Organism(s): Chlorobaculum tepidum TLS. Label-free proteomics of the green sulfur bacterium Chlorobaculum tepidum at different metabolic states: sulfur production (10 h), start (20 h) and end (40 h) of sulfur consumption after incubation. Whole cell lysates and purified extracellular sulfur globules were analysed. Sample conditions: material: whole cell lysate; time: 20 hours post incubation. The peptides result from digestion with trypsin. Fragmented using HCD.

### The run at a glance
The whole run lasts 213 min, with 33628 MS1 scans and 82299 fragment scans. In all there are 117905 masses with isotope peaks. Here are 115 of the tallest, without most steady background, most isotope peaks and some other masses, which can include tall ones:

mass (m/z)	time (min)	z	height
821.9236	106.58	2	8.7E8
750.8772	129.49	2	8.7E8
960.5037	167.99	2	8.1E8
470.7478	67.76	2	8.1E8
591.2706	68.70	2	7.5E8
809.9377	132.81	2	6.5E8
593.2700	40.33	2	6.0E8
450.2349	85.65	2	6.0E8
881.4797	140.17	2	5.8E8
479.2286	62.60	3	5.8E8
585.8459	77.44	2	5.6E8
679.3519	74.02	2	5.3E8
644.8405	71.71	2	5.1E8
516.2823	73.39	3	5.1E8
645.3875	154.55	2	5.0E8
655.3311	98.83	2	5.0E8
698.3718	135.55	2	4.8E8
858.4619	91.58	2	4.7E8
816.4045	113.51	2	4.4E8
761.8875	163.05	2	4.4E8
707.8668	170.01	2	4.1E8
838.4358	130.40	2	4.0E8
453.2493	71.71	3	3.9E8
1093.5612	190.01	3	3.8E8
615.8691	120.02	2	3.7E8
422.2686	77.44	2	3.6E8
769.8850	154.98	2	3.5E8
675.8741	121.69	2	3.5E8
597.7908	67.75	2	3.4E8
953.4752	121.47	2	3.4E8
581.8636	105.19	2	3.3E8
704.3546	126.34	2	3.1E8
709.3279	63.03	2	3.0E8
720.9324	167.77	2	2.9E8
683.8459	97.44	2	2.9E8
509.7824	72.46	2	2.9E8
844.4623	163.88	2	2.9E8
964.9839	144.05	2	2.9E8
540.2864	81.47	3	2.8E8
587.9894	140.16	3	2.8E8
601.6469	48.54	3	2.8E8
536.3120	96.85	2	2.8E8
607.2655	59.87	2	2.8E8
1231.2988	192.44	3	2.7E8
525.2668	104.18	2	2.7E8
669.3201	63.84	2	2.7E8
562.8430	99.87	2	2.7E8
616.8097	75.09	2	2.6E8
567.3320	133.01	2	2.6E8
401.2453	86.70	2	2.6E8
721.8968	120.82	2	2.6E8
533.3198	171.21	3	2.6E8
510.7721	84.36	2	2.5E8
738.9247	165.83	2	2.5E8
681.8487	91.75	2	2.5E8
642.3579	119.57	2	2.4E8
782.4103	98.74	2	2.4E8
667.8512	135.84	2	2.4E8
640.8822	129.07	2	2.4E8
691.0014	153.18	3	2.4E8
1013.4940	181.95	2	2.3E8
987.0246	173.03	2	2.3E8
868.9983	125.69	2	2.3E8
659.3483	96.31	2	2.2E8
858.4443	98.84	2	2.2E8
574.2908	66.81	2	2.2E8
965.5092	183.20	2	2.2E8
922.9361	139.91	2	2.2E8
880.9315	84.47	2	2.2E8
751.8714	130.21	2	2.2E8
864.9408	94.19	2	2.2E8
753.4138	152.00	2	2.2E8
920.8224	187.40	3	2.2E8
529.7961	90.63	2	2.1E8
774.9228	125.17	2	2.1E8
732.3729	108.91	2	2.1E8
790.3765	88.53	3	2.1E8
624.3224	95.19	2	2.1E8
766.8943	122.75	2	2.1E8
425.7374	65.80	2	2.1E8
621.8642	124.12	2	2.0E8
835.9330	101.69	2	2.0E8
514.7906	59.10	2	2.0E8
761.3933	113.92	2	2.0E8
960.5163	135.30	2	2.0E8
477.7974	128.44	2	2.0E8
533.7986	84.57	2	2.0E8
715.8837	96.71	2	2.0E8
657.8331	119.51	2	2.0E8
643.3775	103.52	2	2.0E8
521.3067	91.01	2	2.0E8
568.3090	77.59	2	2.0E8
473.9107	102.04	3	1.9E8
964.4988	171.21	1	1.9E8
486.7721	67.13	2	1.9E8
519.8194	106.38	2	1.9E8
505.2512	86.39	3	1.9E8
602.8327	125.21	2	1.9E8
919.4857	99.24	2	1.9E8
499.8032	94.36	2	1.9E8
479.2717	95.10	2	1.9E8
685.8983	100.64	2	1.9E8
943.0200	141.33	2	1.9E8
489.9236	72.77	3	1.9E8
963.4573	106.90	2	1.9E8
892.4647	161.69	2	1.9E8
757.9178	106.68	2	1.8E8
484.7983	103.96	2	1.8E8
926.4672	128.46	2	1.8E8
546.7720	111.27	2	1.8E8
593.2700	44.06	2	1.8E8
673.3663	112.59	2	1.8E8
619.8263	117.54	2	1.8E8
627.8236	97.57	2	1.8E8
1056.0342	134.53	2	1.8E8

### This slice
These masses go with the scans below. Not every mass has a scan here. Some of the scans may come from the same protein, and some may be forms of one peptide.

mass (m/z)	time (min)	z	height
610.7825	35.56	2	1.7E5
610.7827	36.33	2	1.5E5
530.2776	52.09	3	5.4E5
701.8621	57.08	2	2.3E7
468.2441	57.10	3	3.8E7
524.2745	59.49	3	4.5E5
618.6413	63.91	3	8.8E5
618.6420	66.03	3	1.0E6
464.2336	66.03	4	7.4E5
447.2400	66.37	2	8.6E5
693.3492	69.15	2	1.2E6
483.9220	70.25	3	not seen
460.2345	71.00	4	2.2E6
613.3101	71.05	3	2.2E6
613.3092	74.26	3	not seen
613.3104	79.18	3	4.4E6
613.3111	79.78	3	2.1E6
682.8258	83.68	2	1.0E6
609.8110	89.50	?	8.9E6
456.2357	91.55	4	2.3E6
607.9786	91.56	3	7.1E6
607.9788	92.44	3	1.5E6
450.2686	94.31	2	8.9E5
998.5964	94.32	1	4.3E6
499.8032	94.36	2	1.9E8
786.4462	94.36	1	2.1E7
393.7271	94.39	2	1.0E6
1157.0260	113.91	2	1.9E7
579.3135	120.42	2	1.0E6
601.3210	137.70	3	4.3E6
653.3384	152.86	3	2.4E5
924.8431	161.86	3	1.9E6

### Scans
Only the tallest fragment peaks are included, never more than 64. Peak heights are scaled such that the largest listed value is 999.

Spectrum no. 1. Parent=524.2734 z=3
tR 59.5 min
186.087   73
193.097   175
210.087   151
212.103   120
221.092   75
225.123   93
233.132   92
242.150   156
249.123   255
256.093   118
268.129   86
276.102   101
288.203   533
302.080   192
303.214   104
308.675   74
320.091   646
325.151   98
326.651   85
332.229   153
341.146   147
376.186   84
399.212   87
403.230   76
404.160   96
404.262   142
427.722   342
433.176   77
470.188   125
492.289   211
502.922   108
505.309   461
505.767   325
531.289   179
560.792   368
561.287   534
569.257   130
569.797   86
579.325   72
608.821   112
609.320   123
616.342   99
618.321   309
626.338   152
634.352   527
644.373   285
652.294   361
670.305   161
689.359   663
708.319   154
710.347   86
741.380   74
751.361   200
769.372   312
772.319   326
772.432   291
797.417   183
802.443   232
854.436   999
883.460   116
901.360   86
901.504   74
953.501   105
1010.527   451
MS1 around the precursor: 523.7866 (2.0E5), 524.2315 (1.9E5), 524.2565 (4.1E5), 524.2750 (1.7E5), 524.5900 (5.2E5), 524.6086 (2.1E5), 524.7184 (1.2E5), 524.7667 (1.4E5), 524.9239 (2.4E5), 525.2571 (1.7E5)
Matched peaks: y3 332.229, y6 618.321, y7 689.359, y8 802.443, y9 901.504, b3 341.146, b4 470.188, b5 569.257, b6 670.305, b7 769.372, b9 953.501, b10²⁺ 505.767, b6-H2O 652.294, b6-H2O²⁺ 326.651, b7-H2O 751.361, b7-H2O²⁺ 376.186, a7 741.380, IAG internal 242.150
Peptide call: KN(-nh3)DEVTVIAGNDKGK [0.70]
Source protein: Large ribosomal subunit protein uL24 (rplX, Q8KAI3), if the peptide is right

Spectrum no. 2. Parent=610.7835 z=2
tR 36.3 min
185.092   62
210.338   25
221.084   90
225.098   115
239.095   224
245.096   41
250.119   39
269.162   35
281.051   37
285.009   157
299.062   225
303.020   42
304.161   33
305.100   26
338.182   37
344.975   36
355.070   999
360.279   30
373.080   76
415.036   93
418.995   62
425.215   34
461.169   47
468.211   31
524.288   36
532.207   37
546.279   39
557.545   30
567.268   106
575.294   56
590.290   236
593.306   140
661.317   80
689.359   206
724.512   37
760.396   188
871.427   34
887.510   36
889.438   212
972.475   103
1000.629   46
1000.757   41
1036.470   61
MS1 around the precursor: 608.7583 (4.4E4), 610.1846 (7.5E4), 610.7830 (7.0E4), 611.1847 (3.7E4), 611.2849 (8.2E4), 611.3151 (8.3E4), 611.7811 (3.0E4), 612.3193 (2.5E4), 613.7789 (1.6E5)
Matched peaks: y2 304.161, y5 590.290, y6 689.359, y7 760.396, y8 889.438, y9 1036.470, y10²⁺ 567.268, b2 185.092, b4 461.169, b5 532.207, y8-H2O 871.427, y9-CH4SO 972.475, b5-CH4SO 468.211
Peptide call: SPM(ox)EAVSAQER [0.99]
Source protein: Uncharacterized protein (CT0222, Q8KFU9)

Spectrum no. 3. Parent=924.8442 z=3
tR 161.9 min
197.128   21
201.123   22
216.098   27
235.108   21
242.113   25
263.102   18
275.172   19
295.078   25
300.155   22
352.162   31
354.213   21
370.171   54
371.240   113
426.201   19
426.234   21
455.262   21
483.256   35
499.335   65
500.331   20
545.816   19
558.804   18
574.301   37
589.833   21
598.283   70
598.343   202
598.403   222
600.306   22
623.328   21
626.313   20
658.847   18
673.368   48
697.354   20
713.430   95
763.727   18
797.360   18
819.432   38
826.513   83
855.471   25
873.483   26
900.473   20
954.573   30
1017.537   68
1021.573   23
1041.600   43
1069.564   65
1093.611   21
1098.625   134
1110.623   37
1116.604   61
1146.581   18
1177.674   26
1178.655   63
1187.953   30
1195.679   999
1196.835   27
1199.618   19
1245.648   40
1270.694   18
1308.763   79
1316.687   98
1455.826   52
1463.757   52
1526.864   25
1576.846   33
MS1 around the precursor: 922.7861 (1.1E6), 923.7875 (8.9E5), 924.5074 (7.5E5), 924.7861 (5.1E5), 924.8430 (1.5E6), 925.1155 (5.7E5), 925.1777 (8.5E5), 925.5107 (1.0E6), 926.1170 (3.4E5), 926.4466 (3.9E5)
Matched peaks: no assignments
Peptide call: unidentified

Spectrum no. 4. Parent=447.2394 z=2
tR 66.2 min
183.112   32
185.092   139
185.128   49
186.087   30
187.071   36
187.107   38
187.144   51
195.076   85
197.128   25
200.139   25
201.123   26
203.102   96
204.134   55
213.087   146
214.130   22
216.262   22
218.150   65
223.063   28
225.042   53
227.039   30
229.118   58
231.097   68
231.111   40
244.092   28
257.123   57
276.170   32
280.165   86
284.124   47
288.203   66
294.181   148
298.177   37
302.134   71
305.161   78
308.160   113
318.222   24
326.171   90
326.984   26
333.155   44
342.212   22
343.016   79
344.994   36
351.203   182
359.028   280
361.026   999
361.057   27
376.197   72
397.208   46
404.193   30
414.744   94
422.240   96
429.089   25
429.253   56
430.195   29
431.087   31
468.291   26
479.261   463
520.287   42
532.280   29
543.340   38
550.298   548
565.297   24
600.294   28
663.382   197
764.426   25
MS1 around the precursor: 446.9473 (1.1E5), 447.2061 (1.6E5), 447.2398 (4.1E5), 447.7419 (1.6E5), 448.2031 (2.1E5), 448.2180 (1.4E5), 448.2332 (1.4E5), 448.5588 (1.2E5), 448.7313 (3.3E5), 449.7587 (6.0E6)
Matched peaks: y2 294.181, y3 351.203, y4 422.240, y5 479.261, y6 550.298, y7 663.382, y8 764.426, b2 231.097, b7 600.294, y2-H2O 276.170, b2-H2O 213.087, b3-H2O 326.171, b4-H2O 397.208, a2 203.102, GAG internal 186.087, AGAG internal 257.123, GAGF internal 333.155
Peptide call: ETLAGAGFK [0.99]
Source protein: Uncharacterized protein (CT0222, Q8KFU9)

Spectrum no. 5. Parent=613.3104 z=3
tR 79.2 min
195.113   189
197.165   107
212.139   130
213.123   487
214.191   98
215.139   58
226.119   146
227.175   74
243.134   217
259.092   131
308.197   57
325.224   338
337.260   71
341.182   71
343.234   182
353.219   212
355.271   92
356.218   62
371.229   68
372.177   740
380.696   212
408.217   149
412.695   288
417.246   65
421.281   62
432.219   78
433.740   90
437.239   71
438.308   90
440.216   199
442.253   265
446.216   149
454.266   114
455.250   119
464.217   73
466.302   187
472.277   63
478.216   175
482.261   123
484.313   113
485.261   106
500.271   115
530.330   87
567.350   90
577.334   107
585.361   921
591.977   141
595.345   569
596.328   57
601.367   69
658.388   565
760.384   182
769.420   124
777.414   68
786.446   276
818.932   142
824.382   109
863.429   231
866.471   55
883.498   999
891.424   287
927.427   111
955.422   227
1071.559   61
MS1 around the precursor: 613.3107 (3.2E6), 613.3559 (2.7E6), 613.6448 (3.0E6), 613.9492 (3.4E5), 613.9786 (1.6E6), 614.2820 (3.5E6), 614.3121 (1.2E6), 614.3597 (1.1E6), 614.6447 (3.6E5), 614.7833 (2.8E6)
Matched peaks: y3 417.246, y4 530.330, y5 601.367, y6 658.388, y7 786.446, y8 883.498, y8²⁺ 442.253, y10 1071.559, y14²⁺ 777.414, b7 824.382, b7²⁺ 412.695, b8 955.422, b8²⁺ 478.216, y7-NH3 769.420, y8-NH3 866.471, y8-NH3²⁺ 433.740, b7-CH4SO 760.384, b8-CH4SO 891.424, a8 927.427, precursor-CH4SO³⁺ 591.977, IIE internal 356.218
Peptide call: HM(ox)RPTQGMPQGAIIER [0.99]
Source protein: Large ribosomal subunit protein uL24 (rplX, Q8KAI3)

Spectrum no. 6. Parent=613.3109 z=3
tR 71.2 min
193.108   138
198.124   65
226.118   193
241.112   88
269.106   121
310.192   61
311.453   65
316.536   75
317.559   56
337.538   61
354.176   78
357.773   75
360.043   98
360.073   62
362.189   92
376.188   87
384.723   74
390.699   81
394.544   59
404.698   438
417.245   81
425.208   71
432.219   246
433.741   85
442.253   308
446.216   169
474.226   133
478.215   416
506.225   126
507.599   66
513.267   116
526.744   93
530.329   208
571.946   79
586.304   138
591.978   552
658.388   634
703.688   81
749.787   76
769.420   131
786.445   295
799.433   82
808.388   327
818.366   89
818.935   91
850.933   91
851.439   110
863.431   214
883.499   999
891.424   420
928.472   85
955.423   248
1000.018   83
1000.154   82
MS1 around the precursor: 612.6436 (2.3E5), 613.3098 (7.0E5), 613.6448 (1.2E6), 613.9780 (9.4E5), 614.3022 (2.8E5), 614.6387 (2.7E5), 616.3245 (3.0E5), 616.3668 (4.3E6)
The same precursor as scan 5, but 8 min earlier. A modification may sit on another residue here, which would move the fragments between the two sites. Recurring here: scan 5's b8, b8²⁺, y3, y4, y6, y7, y8 and y8²⁺.
Matched peaks: y3 417.245, y4 530.329, y6 658.388, y7 786.445, y8 883.499, y8²⁺ 442.253, y15²⁺ 850.933, b2 269.106, b3 425.208, b6²⁺ 376.188, b7 808.388, b7²⁺ 404.698, b8 955.423, b8²⁺ 478.215, b9²⁺ 526.744, y7-NH3 769.420, y7-H2O²⁺ 384.723, y8-NH3²⁺ 433.741, y15-CH4SO²⁺ 818.935, b8-CH4SO 891.424, a2 241.112, precursor-CH4SO³⁺ 591.978, PQ-CO internal 198.124, PQ internal 226.118, PQGA internal 354.176, y15²⁺+i 851.439
Peptide call: HMRPTQGM(ox)PQGAIIER [0.99]
Source protein: Large ribosomal subunit protein uL24 (rplX, Q8KAI3)

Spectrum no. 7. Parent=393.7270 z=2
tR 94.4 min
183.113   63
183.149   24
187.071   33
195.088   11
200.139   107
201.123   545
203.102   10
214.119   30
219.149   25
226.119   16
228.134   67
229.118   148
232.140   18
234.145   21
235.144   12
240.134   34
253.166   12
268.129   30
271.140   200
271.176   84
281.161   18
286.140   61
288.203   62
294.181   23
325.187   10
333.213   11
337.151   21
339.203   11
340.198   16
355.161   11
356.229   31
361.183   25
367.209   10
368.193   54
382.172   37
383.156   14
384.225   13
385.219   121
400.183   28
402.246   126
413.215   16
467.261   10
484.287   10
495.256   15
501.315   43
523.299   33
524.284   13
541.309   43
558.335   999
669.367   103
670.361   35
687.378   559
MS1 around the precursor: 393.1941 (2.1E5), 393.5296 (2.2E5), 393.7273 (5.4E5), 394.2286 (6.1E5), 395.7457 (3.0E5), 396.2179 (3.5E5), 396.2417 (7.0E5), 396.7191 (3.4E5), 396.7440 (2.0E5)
Matched peaks: y2 288.203, y3 402.246, y4 501.315, y5 558.335, y6 687.378, b2 229.118, b3 286.140, y2-NH3 271.176, y4-NH3 484.287, y5-NH3 541.309, y6-H2O 669.367, b3-H2O 268.129, a2 201.123, EG internal 187.071, NI-CO internal 200.139, VN internal 214.119, NI internal 228.134, GVN internal 271.140, GVNI internal 384.225, EGVN internal 400.183
Peptide call: VEGVNIR [0.99]
Source protein: Large ribosomal subunit protein uL24 (rplX, Q8KAI3)

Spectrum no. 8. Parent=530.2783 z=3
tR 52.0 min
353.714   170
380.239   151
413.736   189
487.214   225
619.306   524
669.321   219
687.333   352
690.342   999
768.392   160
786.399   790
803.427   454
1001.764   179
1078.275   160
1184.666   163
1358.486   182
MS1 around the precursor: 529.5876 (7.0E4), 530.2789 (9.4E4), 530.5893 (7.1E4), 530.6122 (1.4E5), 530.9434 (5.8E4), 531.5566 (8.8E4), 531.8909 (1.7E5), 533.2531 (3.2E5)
Matched peaks: y6 619.306, y7 690.342, y8 803.427, b4 487.214, b6 687.333, b7 786.399, b6-H2O 669.321, b7-H2O 768.392
Peptide call: KNDEVTVIAGN(deam)DKGK [0.70]
Source protein: Large ribosomal subunit protein uL24 (rplX, Q8KAI3), if the peptide is right

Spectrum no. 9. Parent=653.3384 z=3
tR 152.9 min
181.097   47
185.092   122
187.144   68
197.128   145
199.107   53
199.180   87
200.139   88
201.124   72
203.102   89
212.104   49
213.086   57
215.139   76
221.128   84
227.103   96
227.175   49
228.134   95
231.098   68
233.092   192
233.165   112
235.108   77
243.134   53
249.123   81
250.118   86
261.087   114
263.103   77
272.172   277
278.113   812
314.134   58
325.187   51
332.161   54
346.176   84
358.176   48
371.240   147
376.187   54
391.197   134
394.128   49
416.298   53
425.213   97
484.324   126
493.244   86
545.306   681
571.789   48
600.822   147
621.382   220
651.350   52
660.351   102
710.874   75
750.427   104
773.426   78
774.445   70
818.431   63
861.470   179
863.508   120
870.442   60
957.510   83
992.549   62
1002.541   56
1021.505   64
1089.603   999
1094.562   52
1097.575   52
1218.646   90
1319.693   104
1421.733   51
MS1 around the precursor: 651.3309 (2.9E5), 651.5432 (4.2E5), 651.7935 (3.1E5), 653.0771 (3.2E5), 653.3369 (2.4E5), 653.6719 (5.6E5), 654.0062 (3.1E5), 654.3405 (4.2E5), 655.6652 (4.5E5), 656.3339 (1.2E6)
Matched peaks: y2 272.172, y3 371.240, y4 484.324, y5 621.382, y6 750.427, y7 863.508, y8 992.549, y9 1089.603, y9²⁺ 545.306, y10 1218.646, y11 1319.693, y11²⁺ 660.351, y12²⁺ 710.874, b2 278.113, b3 391.197, y10-H2O²⁺ 600.822, y11-H2O²⁺ 651.350, b2-NH3 261.087, a2 250.118, TT-H2O internal 185.092, VP internal 197.128, EP-CO internal 199.107, NL-CO internal 200.139, TT internal 203.102, TE-H2O internal 213.086, EL-CO internal 215.139, FT-CO internal 221.128, EP internal 227.103, NL internal 228.134, TE internal 231.098, EL internal 243.134, FT internal 249.123
Peptide call: YNLFTTEPELEHLVPR [0.99]
Source protein: Uncharacterized protein (CT0222, Q8KFU9)

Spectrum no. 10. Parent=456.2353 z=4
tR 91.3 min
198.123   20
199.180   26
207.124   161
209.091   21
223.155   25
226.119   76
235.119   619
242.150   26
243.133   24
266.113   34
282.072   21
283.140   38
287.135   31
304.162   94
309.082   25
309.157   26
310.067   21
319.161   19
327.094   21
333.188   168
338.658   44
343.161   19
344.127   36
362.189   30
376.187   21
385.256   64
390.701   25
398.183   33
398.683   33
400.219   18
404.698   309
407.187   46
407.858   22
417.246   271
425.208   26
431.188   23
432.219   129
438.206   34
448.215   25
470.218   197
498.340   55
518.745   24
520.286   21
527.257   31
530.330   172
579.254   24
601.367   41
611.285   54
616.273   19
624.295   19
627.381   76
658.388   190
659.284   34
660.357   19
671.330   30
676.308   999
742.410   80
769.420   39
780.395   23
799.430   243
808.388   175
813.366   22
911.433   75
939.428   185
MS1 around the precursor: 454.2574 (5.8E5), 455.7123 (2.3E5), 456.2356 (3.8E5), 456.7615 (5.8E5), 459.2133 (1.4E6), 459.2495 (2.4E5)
Against scan 5, this peptide measures about 16.00 Da lighter. Recurring here: that scan's y3, y4, y5 and y6. Moved by the same mass, divided by the ion's charge: scan 5's b7 to 808.388, b7²⁺ to 404.698, b8 to 939.428, b8²⁺ to 470.218.
Matched peaks: y2 304.162, y3 417.246, y4 530.330, y5 601.367, y6 658.388, b3 425.208, b6²⁺ 376.187, b7 808.388, b7²⁺ 404.698, b8 939.428, b8²⁺ 470.218, b9²⁺ 518.745, b11²⁺ 611.285, b11³⁺ 407.858, y2-NH3 287.135, y3-NH3 400.219, y7-NH3 769.420, a7 780.395, a8 911.433, GAI internal 242.150, PQG internal 283.140
Peptide call: HMRPTQGMPQGAIIER [0.99]
Source protein: Large ribosomal subunit protein uL24 (rplX, Q8KAI3)
Likely also present: IGDELPLR (2+, m/z 456.76): y3 385.256, y4 498.340, y5 627.381, y6 742.410, y7 799.430

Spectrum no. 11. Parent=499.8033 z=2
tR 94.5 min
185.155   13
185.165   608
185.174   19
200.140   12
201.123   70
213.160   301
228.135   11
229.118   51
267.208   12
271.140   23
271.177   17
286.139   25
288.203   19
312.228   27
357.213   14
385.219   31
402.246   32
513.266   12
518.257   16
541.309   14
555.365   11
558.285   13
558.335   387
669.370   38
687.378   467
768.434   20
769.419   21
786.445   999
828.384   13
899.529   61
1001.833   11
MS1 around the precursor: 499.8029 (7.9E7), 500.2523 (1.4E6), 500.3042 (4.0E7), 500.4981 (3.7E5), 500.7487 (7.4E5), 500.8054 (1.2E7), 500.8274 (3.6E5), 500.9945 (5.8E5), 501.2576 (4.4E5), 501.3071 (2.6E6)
Relative to scan 7, this peptide measures about 212.15 Da heavier. The two peak together, so the shorter may have broken off the longer in the ion source. Recurring here: scan 7's y2, y3, y5 and y6.
Matched peaks: y2 288.203, y3 402.246, y5 558.335, y6 687.378, y7 786.445, y8 899.529, b2 213.160, b3 312.228, y2-NH3 271.177, y3-NH3 385.219, y5-NH3 541.309, y6-H2O 669.370, y7-H2O 768.434, y7-NH3 769.419, a2 185.165, NI-CO internal 200.140, VE-CO internal 201.123, NI internal 228.135, VE internal 229.118, GVN internal 271.140, VEG internal 286.139
Peptide call: VIVEGVNIR [0.99]
Source protein: Large ribosomal subunit protein uL24 (rplX, Q8KAI3)

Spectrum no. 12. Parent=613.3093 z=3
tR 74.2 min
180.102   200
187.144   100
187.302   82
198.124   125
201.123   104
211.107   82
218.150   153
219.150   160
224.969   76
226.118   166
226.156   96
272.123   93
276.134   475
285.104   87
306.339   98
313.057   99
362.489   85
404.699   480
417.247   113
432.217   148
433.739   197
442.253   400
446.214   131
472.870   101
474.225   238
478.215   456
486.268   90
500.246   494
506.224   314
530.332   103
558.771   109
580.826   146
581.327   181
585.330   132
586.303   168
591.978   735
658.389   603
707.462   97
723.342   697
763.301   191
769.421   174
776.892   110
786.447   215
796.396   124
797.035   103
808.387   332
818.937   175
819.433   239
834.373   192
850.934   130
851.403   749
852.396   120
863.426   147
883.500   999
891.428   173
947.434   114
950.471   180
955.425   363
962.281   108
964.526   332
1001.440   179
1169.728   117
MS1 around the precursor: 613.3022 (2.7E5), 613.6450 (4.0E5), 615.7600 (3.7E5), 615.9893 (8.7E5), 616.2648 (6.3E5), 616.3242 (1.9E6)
Same precursor as scan 5, but 5 min earlier. A modification may sit on another residue here, which would move the fragments between the two sites. The peaks in common include scan 5's b8, b8²⁺, y3, y4, y6, y7, y8 and y8²⁺.
Matched peaks: y3 417.247, y4 530.332, y6 658.389, y7 786.447, y8 883.500, y8²⁺ 442.253, y15²⁺ 850.934, b7 808.387, b7²⁺ 404.699, b8 955.425, b8²⁺ 478.215, y7-NH3 769.421, y8-NH3²⁺ 433.739, y14-NH3²⁺ 776.892, y15-CH4SO²⁺ 818.937, b8-CH4SO 891.428, precursor-CH4SO³⁺ 591.978, y15-CH4SO²⁺+i 819.433
Peptide call: HMRPTQGM(ox)PQGAIIER [0.90]
Source protein: Large ribosomal subunit protein uL24 (rplX, Q8KAI3)
Likely also present: GAFVQGAEAYGR (2+, m/z 613.30): b3 276.134, y7 723.342, y8 851.403, y9 950.471

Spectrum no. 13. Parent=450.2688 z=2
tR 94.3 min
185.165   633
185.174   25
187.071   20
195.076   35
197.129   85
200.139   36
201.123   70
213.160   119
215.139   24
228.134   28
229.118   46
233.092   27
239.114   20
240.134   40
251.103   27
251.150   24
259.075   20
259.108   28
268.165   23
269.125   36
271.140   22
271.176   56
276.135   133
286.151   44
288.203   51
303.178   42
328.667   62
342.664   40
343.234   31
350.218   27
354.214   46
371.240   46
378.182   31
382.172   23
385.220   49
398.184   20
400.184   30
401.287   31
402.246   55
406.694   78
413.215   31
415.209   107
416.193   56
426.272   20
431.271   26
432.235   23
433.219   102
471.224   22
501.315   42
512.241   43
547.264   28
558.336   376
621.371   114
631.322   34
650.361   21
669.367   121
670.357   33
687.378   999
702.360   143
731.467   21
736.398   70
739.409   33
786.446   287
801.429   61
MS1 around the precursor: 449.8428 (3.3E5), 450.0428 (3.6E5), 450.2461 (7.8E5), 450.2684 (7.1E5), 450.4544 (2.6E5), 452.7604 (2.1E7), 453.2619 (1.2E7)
Compared with scan 11, the neutral mass is about 99.07 Da lighter. The peaks in common include scan 11's y2, y3, y5, y6 and y7. Shifted by that mass: scan 11's b3 to 213.160 (b2 here).
Matched peaks: y2 288.203, y3 402.246, y4 501.315, y5 558.336, y6 687.378, y7 786.446, b2 213.160, y2-NH3 271.176, y3-NH3 385.220, y6-H2O 669.367, y6-NH3 670.357, a2 185.165, EG internal 187.071, NI-CO internal 200.139, VE-CO internal 201.123, NI internal 228.134, VE internal 229.118, GVN internal 271.140, EGVN internal 400.184
Peptide call: IVEGVNIR [0.99]
Source protein: Large ribosomal subunit protein uL24 (rplX, Q8KAI3)

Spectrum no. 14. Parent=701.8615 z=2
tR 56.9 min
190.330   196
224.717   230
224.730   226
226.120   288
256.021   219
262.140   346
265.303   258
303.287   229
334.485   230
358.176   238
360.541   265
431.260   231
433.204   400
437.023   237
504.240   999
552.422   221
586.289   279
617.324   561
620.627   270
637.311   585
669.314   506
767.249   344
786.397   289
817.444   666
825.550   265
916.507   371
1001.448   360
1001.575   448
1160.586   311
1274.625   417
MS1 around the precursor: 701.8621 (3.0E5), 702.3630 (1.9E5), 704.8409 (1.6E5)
Matched peaks: y2 262.140, y4 433.204, y5 504.240, y6 617.324, y8 817.444, y9 916.507, y11 1160.586, y12 1274.625, b3 358.176, b5 586.289, b7 786.397, b2-NH3 226.120, b6-H2O 669.314
Peptide call: KNDEVTVIAGNDK [0.99]
Source protein: Large ribosomal subunit protein uL24 (rplX, Q8KAI3)

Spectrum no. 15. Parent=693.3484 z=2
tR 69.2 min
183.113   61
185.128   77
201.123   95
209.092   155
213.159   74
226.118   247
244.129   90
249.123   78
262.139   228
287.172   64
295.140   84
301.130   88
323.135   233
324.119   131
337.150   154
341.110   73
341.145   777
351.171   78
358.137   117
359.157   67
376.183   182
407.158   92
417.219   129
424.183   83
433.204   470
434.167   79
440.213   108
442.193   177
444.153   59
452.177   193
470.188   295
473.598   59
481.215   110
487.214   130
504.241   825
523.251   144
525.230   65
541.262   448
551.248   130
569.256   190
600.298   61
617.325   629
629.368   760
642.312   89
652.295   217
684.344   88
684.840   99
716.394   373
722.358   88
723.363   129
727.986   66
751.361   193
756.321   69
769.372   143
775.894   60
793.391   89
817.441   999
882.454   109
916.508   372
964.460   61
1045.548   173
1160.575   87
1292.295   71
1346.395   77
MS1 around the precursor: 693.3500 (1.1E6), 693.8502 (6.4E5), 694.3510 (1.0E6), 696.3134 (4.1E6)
Compared with scan 14, the neutral mass is about 17.03 Da lighter. Recurring here: that scan's y2, y4, y5, y6, y8, y9 and y11. Moved by the same mass: that scan's b3 to 341.145, b5 to 569.256, b7 to 769.372.
Matched peaks: y2 262.139, y3 376.183, y4 433.204, y5 504.241, y6 617.325, y7 716.394, y8 817.441, y9 916.508, y10 1045.548, y11 1160.575, b2 226.118, b3 341.145, b4 470.188, b5 569.256, b7 769.372, b8 882.454, y2-H2O 244.129, y3-NH3 359.157, y5-NH3 487.214, y6-NH3 600.298, b2-NH3 209.092, b3-H2O 323.135, b3-NH3 324.119, b4-H2O 452.177, b5-H2O 551.248, b6-H2O 652.295, b7-H2O 751.361, a4 442.193, a5 541.262, precursor-H2O²⁺ 684.344, precursor-NH3²⁺ 684.840, VT-H2O internal 183.113, IA internal 185.128, VT internal 201.123, VI internal 213.159, AGND internal 358.137
Peptide call: KN(-nh3)DEVTVIAGNDK [0.65]
Source protein: Large ribosomal subunit protein uL24 (rplX, Q8KAI3), if the peptide is right

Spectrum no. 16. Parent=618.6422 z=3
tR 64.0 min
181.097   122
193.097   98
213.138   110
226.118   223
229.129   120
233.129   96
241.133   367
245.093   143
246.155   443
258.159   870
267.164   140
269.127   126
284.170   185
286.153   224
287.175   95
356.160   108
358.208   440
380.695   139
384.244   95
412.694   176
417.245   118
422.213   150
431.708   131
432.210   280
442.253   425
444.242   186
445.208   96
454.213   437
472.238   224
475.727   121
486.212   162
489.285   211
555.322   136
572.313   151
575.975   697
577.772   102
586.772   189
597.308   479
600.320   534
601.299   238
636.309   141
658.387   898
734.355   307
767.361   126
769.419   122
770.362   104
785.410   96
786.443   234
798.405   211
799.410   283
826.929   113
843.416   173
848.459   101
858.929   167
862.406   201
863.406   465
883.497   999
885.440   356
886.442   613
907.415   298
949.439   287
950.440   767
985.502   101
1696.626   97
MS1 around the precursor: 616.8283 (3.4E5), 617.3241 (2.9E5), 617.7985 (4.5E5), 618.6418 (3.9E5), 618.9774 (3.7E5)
Relative to scan 6, this peptide measures about 15.99 Da heavier. Recurring here: that scan's y3, y6, y7, y8 and y8²⁺. Shifted by that mass, divided by the ion's charge: scan 6's b7²⁺ to 412.694, b8²⁺ to 486.212, y15²⁺ to 858.929.
Matched peaks: y3 417.245, y6 658.387, y7 786.443, y8 883.497, y8²⁺ 442.253, y14²⁺ 785.410, y15²⁺ 858.929, b6 767.361, b7²⁺ 412.694, b8²⁺ 486.212, y2-H2O 286.153, y7-NH3 769.419, y15-CH4SO²⁺ 826.929, b8-CH4SO 907.415, precursor-CH4SO³⁺ 597.308
Peptide call: HM(ox)RPTQGM(ox)PQGAIIER [0.99]
Source protein: Large ribosomal subunit protein uL24 (rplX, Q8KAI3)

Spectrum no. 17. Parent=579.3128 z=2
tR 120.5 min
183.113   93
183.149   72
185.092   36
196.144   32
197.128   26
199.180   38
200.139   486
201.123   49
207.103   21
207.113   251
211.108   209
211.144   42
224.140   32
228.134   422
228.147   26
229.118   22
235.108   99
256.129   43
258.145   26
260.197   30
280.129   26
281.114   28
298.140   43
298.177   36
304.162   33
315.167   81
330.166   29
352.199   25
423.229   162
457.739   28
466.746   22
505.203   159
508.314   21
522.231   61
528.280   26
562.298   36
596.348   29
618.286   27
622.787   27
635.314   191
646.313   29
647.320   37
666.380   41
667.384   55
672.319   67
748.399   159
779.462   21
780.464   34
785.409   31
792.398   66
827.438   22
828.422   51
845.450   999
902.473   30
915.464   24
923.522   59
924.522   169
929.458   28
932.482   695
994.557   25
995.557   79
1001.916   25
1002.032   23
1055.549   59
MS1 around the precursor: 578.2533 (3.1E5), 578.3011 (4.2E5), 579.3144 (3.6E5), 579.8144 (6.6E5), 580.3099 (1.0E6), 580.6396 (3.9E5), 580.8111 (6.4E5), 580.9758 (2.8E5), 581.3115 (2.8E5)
Matched peaks: y2 260.197, y4 508.314, y5²⁺ 298.177, y6 666.380, y7 779.462, y9 923.522, y10 994.557, b2 235.108, a2 207.113
Peptide call: YAGSLASTFLK [0.90]
Source protein: Uncharacterized protein (CT0222, Q8KFU9)

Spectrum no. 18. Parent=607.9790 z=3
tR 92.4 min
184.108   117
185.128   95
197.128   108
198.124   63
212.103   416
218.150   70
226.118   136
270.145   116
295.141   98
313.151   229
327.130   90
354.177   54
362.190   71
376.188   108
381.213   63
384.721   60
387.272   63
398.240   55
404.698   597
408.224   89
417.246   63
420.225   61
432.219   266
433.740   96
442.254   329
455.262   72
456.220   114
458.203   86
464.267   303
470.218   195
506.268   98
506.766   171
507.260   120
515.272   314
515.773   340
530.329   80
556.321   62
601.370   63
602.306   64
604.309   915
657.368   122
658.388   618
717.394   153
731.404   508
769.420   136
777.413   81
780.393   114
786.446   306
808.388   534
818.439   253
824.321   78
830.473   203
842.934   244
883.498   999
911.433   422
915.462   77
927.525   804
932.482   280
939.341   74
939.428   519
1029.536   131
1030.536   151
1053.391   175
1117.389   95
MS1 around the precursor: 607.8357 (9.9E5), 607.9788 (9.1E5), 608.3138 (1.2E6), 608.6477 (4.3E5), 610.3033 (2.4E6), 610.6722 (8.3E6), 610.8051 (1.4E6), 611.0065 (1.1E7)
The same neutral mass as scan 10, in a different charge state. Recurring here: scan 10's b7, b7²⁺, b8, b8²⁺, y3, y4, y5 and y6.
Matched peaks: y3 417.246, y4 530.329, y5 601.370, y6 658.388, y7 786.446, y8 883.498, y8²⁺ 442.254, y14²⁺ 777.413, y15²⁺ 842.934, b6²⁺ 376.188, b7 808.388, b7²⁺ 404.698, b8 939.428, b8²⁺ 470.218, y7-NH3 769.420, y7-H2O²⁺ 384.721, y8-NH3²⁺ 433.740, a7 780.393, a8 911.433, precursor-NH3³⁺ 602.306, PQGA internal 354.177
Peptide call: HMRPTQGMPQGAIIER [0.99]
Source protein: Large ribosomal subunit protein uL24 (rplX, Q8KAI3)
Likely also present: STVPVGTADLVR (2+, m/z 607.84): y3 387.272, y7 731.404, y8 830.473, y9 927.525

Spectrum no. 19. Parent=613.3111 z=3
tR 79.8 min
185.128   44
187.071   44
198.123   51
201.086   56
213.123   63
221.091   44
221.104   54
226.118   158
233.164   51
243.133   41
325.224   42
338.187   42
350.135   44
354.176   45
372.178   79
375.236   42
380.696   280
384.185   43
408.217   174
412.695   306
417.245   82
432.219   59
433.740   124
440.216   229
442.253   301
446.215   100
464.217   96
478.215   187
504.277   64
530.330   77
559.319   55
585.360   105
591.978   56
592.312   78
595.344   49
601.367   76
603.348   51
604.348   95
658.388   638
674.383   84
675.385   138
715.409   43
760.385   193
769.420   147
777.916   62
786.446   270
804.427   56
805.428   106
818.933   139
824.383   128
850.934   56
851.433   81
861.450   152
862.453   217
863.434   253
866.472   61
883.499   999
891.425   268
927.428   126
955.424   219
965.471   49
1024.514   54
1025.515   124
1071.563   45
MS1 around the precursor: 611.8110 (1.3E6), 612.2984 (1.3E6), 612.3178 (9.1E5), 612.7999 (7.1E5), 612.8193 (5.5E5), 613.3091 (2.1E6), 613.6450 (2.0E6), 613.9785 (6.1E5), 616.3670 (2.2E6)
The same precursor as scan 6, but 9 min later. A modification may sit on another residue here, which would move the fragments between the two sites. Shared peaks include scan 6's b8²⁺, y3, y4, y6, y7, y8, y8²⁺ and y15²⁺.
Matched peaks: y3 417.245, y4 530.330, y5 601.367, y6 658.388, y7 786.446, y8 883.499, y8²⁺ 442.253, y10 1071.563, y15²⁺ 850.934, b3²⁺ 221.104, b6²⁺ 384.185, b7 824.383, b7²⁺ 412.695, b8 955.424, b8²⁺ 478.215, y7-NH3 769.420, y8-NH3 866.472, y8-NH3²⁺ 433.740, y15-CH4SO²⁺ 818.933, b7-CH4SO 760.385, b8-CH4SO 891.425, a8 927.428, precursor-CH4SO³⁺ 591.978, AI internal 185.128, PQ-CO internal 198.123, PQ internal 226.118, IE internal 243.133, PQGA internal 354.176, precursor-CH4SO³⁺+i 592.312, y15²⁺+i 851.433
Peptide call: HM(ox)RPTQGMPQGAIIER [0.99]
Source protein: Large ribosomal subunit protein uL24 (rplX, Q8KAI3)
Likely also present: EAYGEAVESLR (2+, m/z 612.30): b2 201.086, y3 375.236, y4 504.277, y5 603.348, y6 674.383

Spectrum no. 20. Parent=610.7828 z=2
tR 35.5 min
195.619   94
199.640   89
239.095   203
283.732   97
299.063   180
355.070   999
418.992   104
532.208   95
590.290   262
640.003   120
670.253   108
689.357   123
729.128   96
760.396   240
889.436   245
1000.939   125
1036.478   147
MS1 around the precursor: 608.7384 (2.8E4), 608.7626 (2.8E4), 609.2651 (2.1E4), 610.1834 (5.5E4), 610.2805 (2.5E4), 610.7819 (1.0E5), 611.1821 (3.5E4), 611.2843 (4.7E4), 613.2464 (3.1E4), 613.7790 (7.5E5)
The same precursor as scan 2. The peaks in common include scan 2's b5, y5, y6, y7, y8 and y9.
Matched peaks: y5 590.290, y6 689.357, y7 760.396, y8 889.436, y9 1036.478, b5 532.208
Peptide call: SPM(ox)EAVSAQER [0.99]
Source protein: Uncharacterized protein (CT0222, Q8KFU9)

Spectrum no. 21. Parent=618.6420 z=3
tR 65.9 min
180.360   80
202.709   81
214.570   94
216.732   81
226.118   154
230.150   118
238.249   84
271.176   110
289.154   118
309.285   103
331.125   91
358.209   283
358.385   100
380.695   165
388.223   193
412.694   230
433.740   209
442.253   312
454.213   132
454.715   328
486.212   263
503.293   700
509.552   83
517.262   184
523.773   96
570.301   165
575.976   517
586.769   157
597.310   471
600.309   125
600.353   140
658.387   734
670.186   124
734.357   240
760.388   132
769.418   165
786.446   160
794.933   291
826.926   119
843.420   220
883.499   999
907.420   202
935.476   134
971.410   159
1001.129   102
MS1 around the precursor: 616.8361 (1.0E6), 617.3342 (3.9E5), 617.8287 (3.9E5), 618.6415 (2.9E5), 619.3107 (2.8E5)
Same precursor as scan 16, but 2 min later. The peaks in common include that scan's b7²⁺, b8²⁺, y6, y7, y8 and y8²⁺.
Matched peaks: y6 658.387, y7 786.446, y8 883.499, y8²⁺ 442.253, b7²⁺ 412.694, b8 971.410, b8²⁺ 486.212, y7-NH3 769.418, y8-NH3²⁺ 433.740, b7-CH4SO 760.388, b8-CH4SO 907.420, precursor-CH4SO³⁺ 597.310
Peptide call: HM(ox)RPTQGM(ox)PQGAIIER [0.90]
Source protein: Large ribosomal subunit protein uL24 (rplX, Q8KAI3)

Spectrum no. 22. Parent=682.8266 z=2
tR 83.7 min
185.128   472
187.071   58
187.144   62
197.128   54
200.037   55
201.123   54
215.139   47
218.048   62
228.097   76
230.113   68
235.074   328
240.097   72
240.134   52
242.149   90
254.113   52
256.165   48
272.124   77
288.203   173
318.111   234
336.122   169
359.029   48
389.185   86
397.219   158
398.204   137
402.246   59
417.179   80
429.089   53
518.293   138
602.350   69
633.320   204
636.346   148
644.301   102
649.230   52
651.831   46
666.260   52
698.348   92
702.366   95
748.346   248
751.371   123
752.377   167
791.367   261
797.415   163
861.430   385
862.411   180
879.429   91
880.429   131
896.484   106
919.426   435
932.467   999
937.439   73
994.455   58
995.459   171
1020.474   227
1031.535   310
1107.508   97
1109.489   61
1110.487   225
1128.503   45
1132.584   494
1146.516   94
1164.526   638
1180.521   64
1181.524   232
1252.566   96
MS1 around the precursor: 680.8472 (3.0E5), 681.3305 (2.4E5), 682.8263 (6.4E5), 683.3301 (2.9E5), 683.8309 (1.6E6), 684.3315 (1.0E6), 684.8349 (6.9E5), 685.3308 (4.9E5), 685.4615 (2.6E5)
Matched peaks: y2 288.203, y3 402.246, y5 636.346, y6 751.371, y7 879.429, y8 994.455, y9 1109.489, y10 1180.521, b2 185.128, b3 256.165, y7-NH3 862.411
Peptide call: LAADDQDSFNIR [0.99]
Source protein: Macrolide export ATP-binding/permease protein MacB (macB, Q8KFE9)

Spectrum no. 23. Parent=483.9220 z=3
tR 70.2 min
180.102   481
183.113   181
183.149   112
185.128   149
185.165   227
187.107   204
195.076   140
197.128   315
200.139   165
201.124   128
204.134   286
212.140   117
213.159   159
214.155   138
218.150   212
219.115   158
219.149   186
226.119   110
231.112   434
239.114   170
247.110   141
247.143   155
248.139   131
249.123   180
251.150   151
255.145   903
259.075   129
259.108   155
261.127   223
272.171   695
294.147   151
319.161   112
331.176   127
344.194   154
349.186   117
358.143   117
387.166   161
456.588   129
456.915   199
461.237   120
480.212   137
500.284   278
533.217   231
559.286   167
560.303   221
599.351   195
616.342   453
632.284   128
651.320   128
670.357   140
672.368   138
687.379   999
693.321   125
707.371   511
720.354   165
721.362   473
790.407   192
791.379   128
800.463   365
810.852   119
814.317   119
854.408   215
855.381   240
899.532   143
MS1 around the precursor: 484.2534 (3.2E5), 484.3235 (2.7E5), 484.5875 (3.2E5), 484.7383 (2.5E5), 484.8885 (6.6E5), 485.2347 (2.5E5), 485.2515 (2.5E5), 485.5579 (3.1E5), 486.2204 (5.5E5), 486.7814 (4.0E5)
Matched peaks: y3²⁺ 187.107, y5 616.342, y6 687.379, y6²⁺ 344.194, y7 800.463, y8 899.532, y6-NH3 670.357, b2-NH3 259.108, b3-NH3 387.166, b4-H2O 533.217, b5-H2O 632.284, a2 248.139
Peptide call: QFQM(ox)VLASRPEK [0.90]
Source protein: Uncharacterized protein (CT0222, Q8KFU9)

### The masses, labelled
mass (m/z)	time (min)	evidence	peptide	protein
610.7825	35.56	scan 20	SPM(ox)EAVSAQER	Uncharacterized protein (Q8KFU9)
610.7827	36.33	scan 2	SPM(ox)EAVSAQER	Uncharacterized protein (Q8KFU9)
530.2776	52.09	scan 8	KNDEVTVIAGN(deam)DKGK (uncertain)	rplX, if the peptide is right
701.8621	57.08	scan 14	KNDEVTVIAGNDK	rplX
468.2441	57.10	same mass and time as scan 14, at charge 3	KNDEVTVIAGNDK	rplX
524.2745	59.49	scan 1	KN(-nh3)DEVTVIAGNDKGK (uncertain)	rplX, if the peptide is right
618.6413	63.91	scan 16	HM(ox)RPTQGM(ox)PQGAIIER	rplX
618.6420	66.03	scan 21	HM(ox)RPTQGM(ox)PQGAIIER	rplX
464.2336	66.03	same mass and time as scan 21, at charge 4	HM(ox)RPTQGM(ox)PQGAIIER	rplX
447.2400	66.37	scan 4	ETLAGAGFK	Uncharacterized protein (Q8KFU9)
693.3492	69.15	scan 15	KN(-nh3)DEVTVIAGNDK (uncertain)	rplX, if the peptide is right
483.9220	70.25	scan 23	QFQM(ox)VLASRPEK	Uncharacterized protein (Q8KFU9)
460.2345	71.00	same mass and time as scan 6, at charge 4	HMRPTQGM(ox)PQGAIIER	rplX
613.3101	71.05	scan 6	HMRPTQGM(ox)PQGAIIER	rplX
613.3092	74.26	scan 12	HMRPTQGM(ox)PQGAIIER	rplX
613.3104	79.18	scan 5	HM(ox)RPTQGMPQGAIIER	rplX
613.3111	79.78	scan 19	HM(ox)RPTQGMPQGAIIER	rplX
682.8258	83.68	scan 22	LAADDQDSFNIR	macB
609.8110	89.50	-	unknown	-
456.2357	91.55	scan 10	HMRPTQGMPQGAIIER	rplX
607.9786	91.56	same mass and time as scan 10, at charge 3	HMRPTQGMPQGAIIER	rplX
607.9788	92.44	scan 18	HMRPTQGMPQGAIIER	rplX
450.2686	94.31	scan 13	IVEGVNIR	rplX
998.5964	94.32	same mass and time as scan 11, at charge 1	VIVEGVNIR	rplX
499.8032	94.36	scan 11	VIVEGVNIR	rplX
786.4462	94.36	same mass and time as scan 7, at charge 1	VEGVNIR	rplX
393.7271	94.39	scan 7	VEGVNIR	rplX
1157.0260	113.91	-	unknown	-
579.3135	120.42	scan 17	YAGSLASTFLK	Uncharacterized protein (Q8KFU9)
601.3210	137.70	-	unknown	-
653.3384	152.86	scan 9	YNLFTTEPELEHLVPR	Uncharacterized protein (Q8KFU9)
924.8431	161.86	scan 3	unknown	-

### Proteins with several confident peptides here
- Scans 2, 4, 9, 17, 20 and 23: 5 peptides of Uncharacterized protein (CT0222, Q8KFU9). These scans cover residues 24-35, 49-68, 98-108 and 185-200 of its 204 residues.
- Scans 5, 6, 7, 10, 11, 12, 13, 14, 16, 18, 19 and 21: 5 peptides of Large ribosomal subunit protein uL24 (rplX, Q8KAI3). These scans cover residues 14-26, 42-50 and 53-68 of its 80 residues. Scans 1, 8 and 15 may belong here too.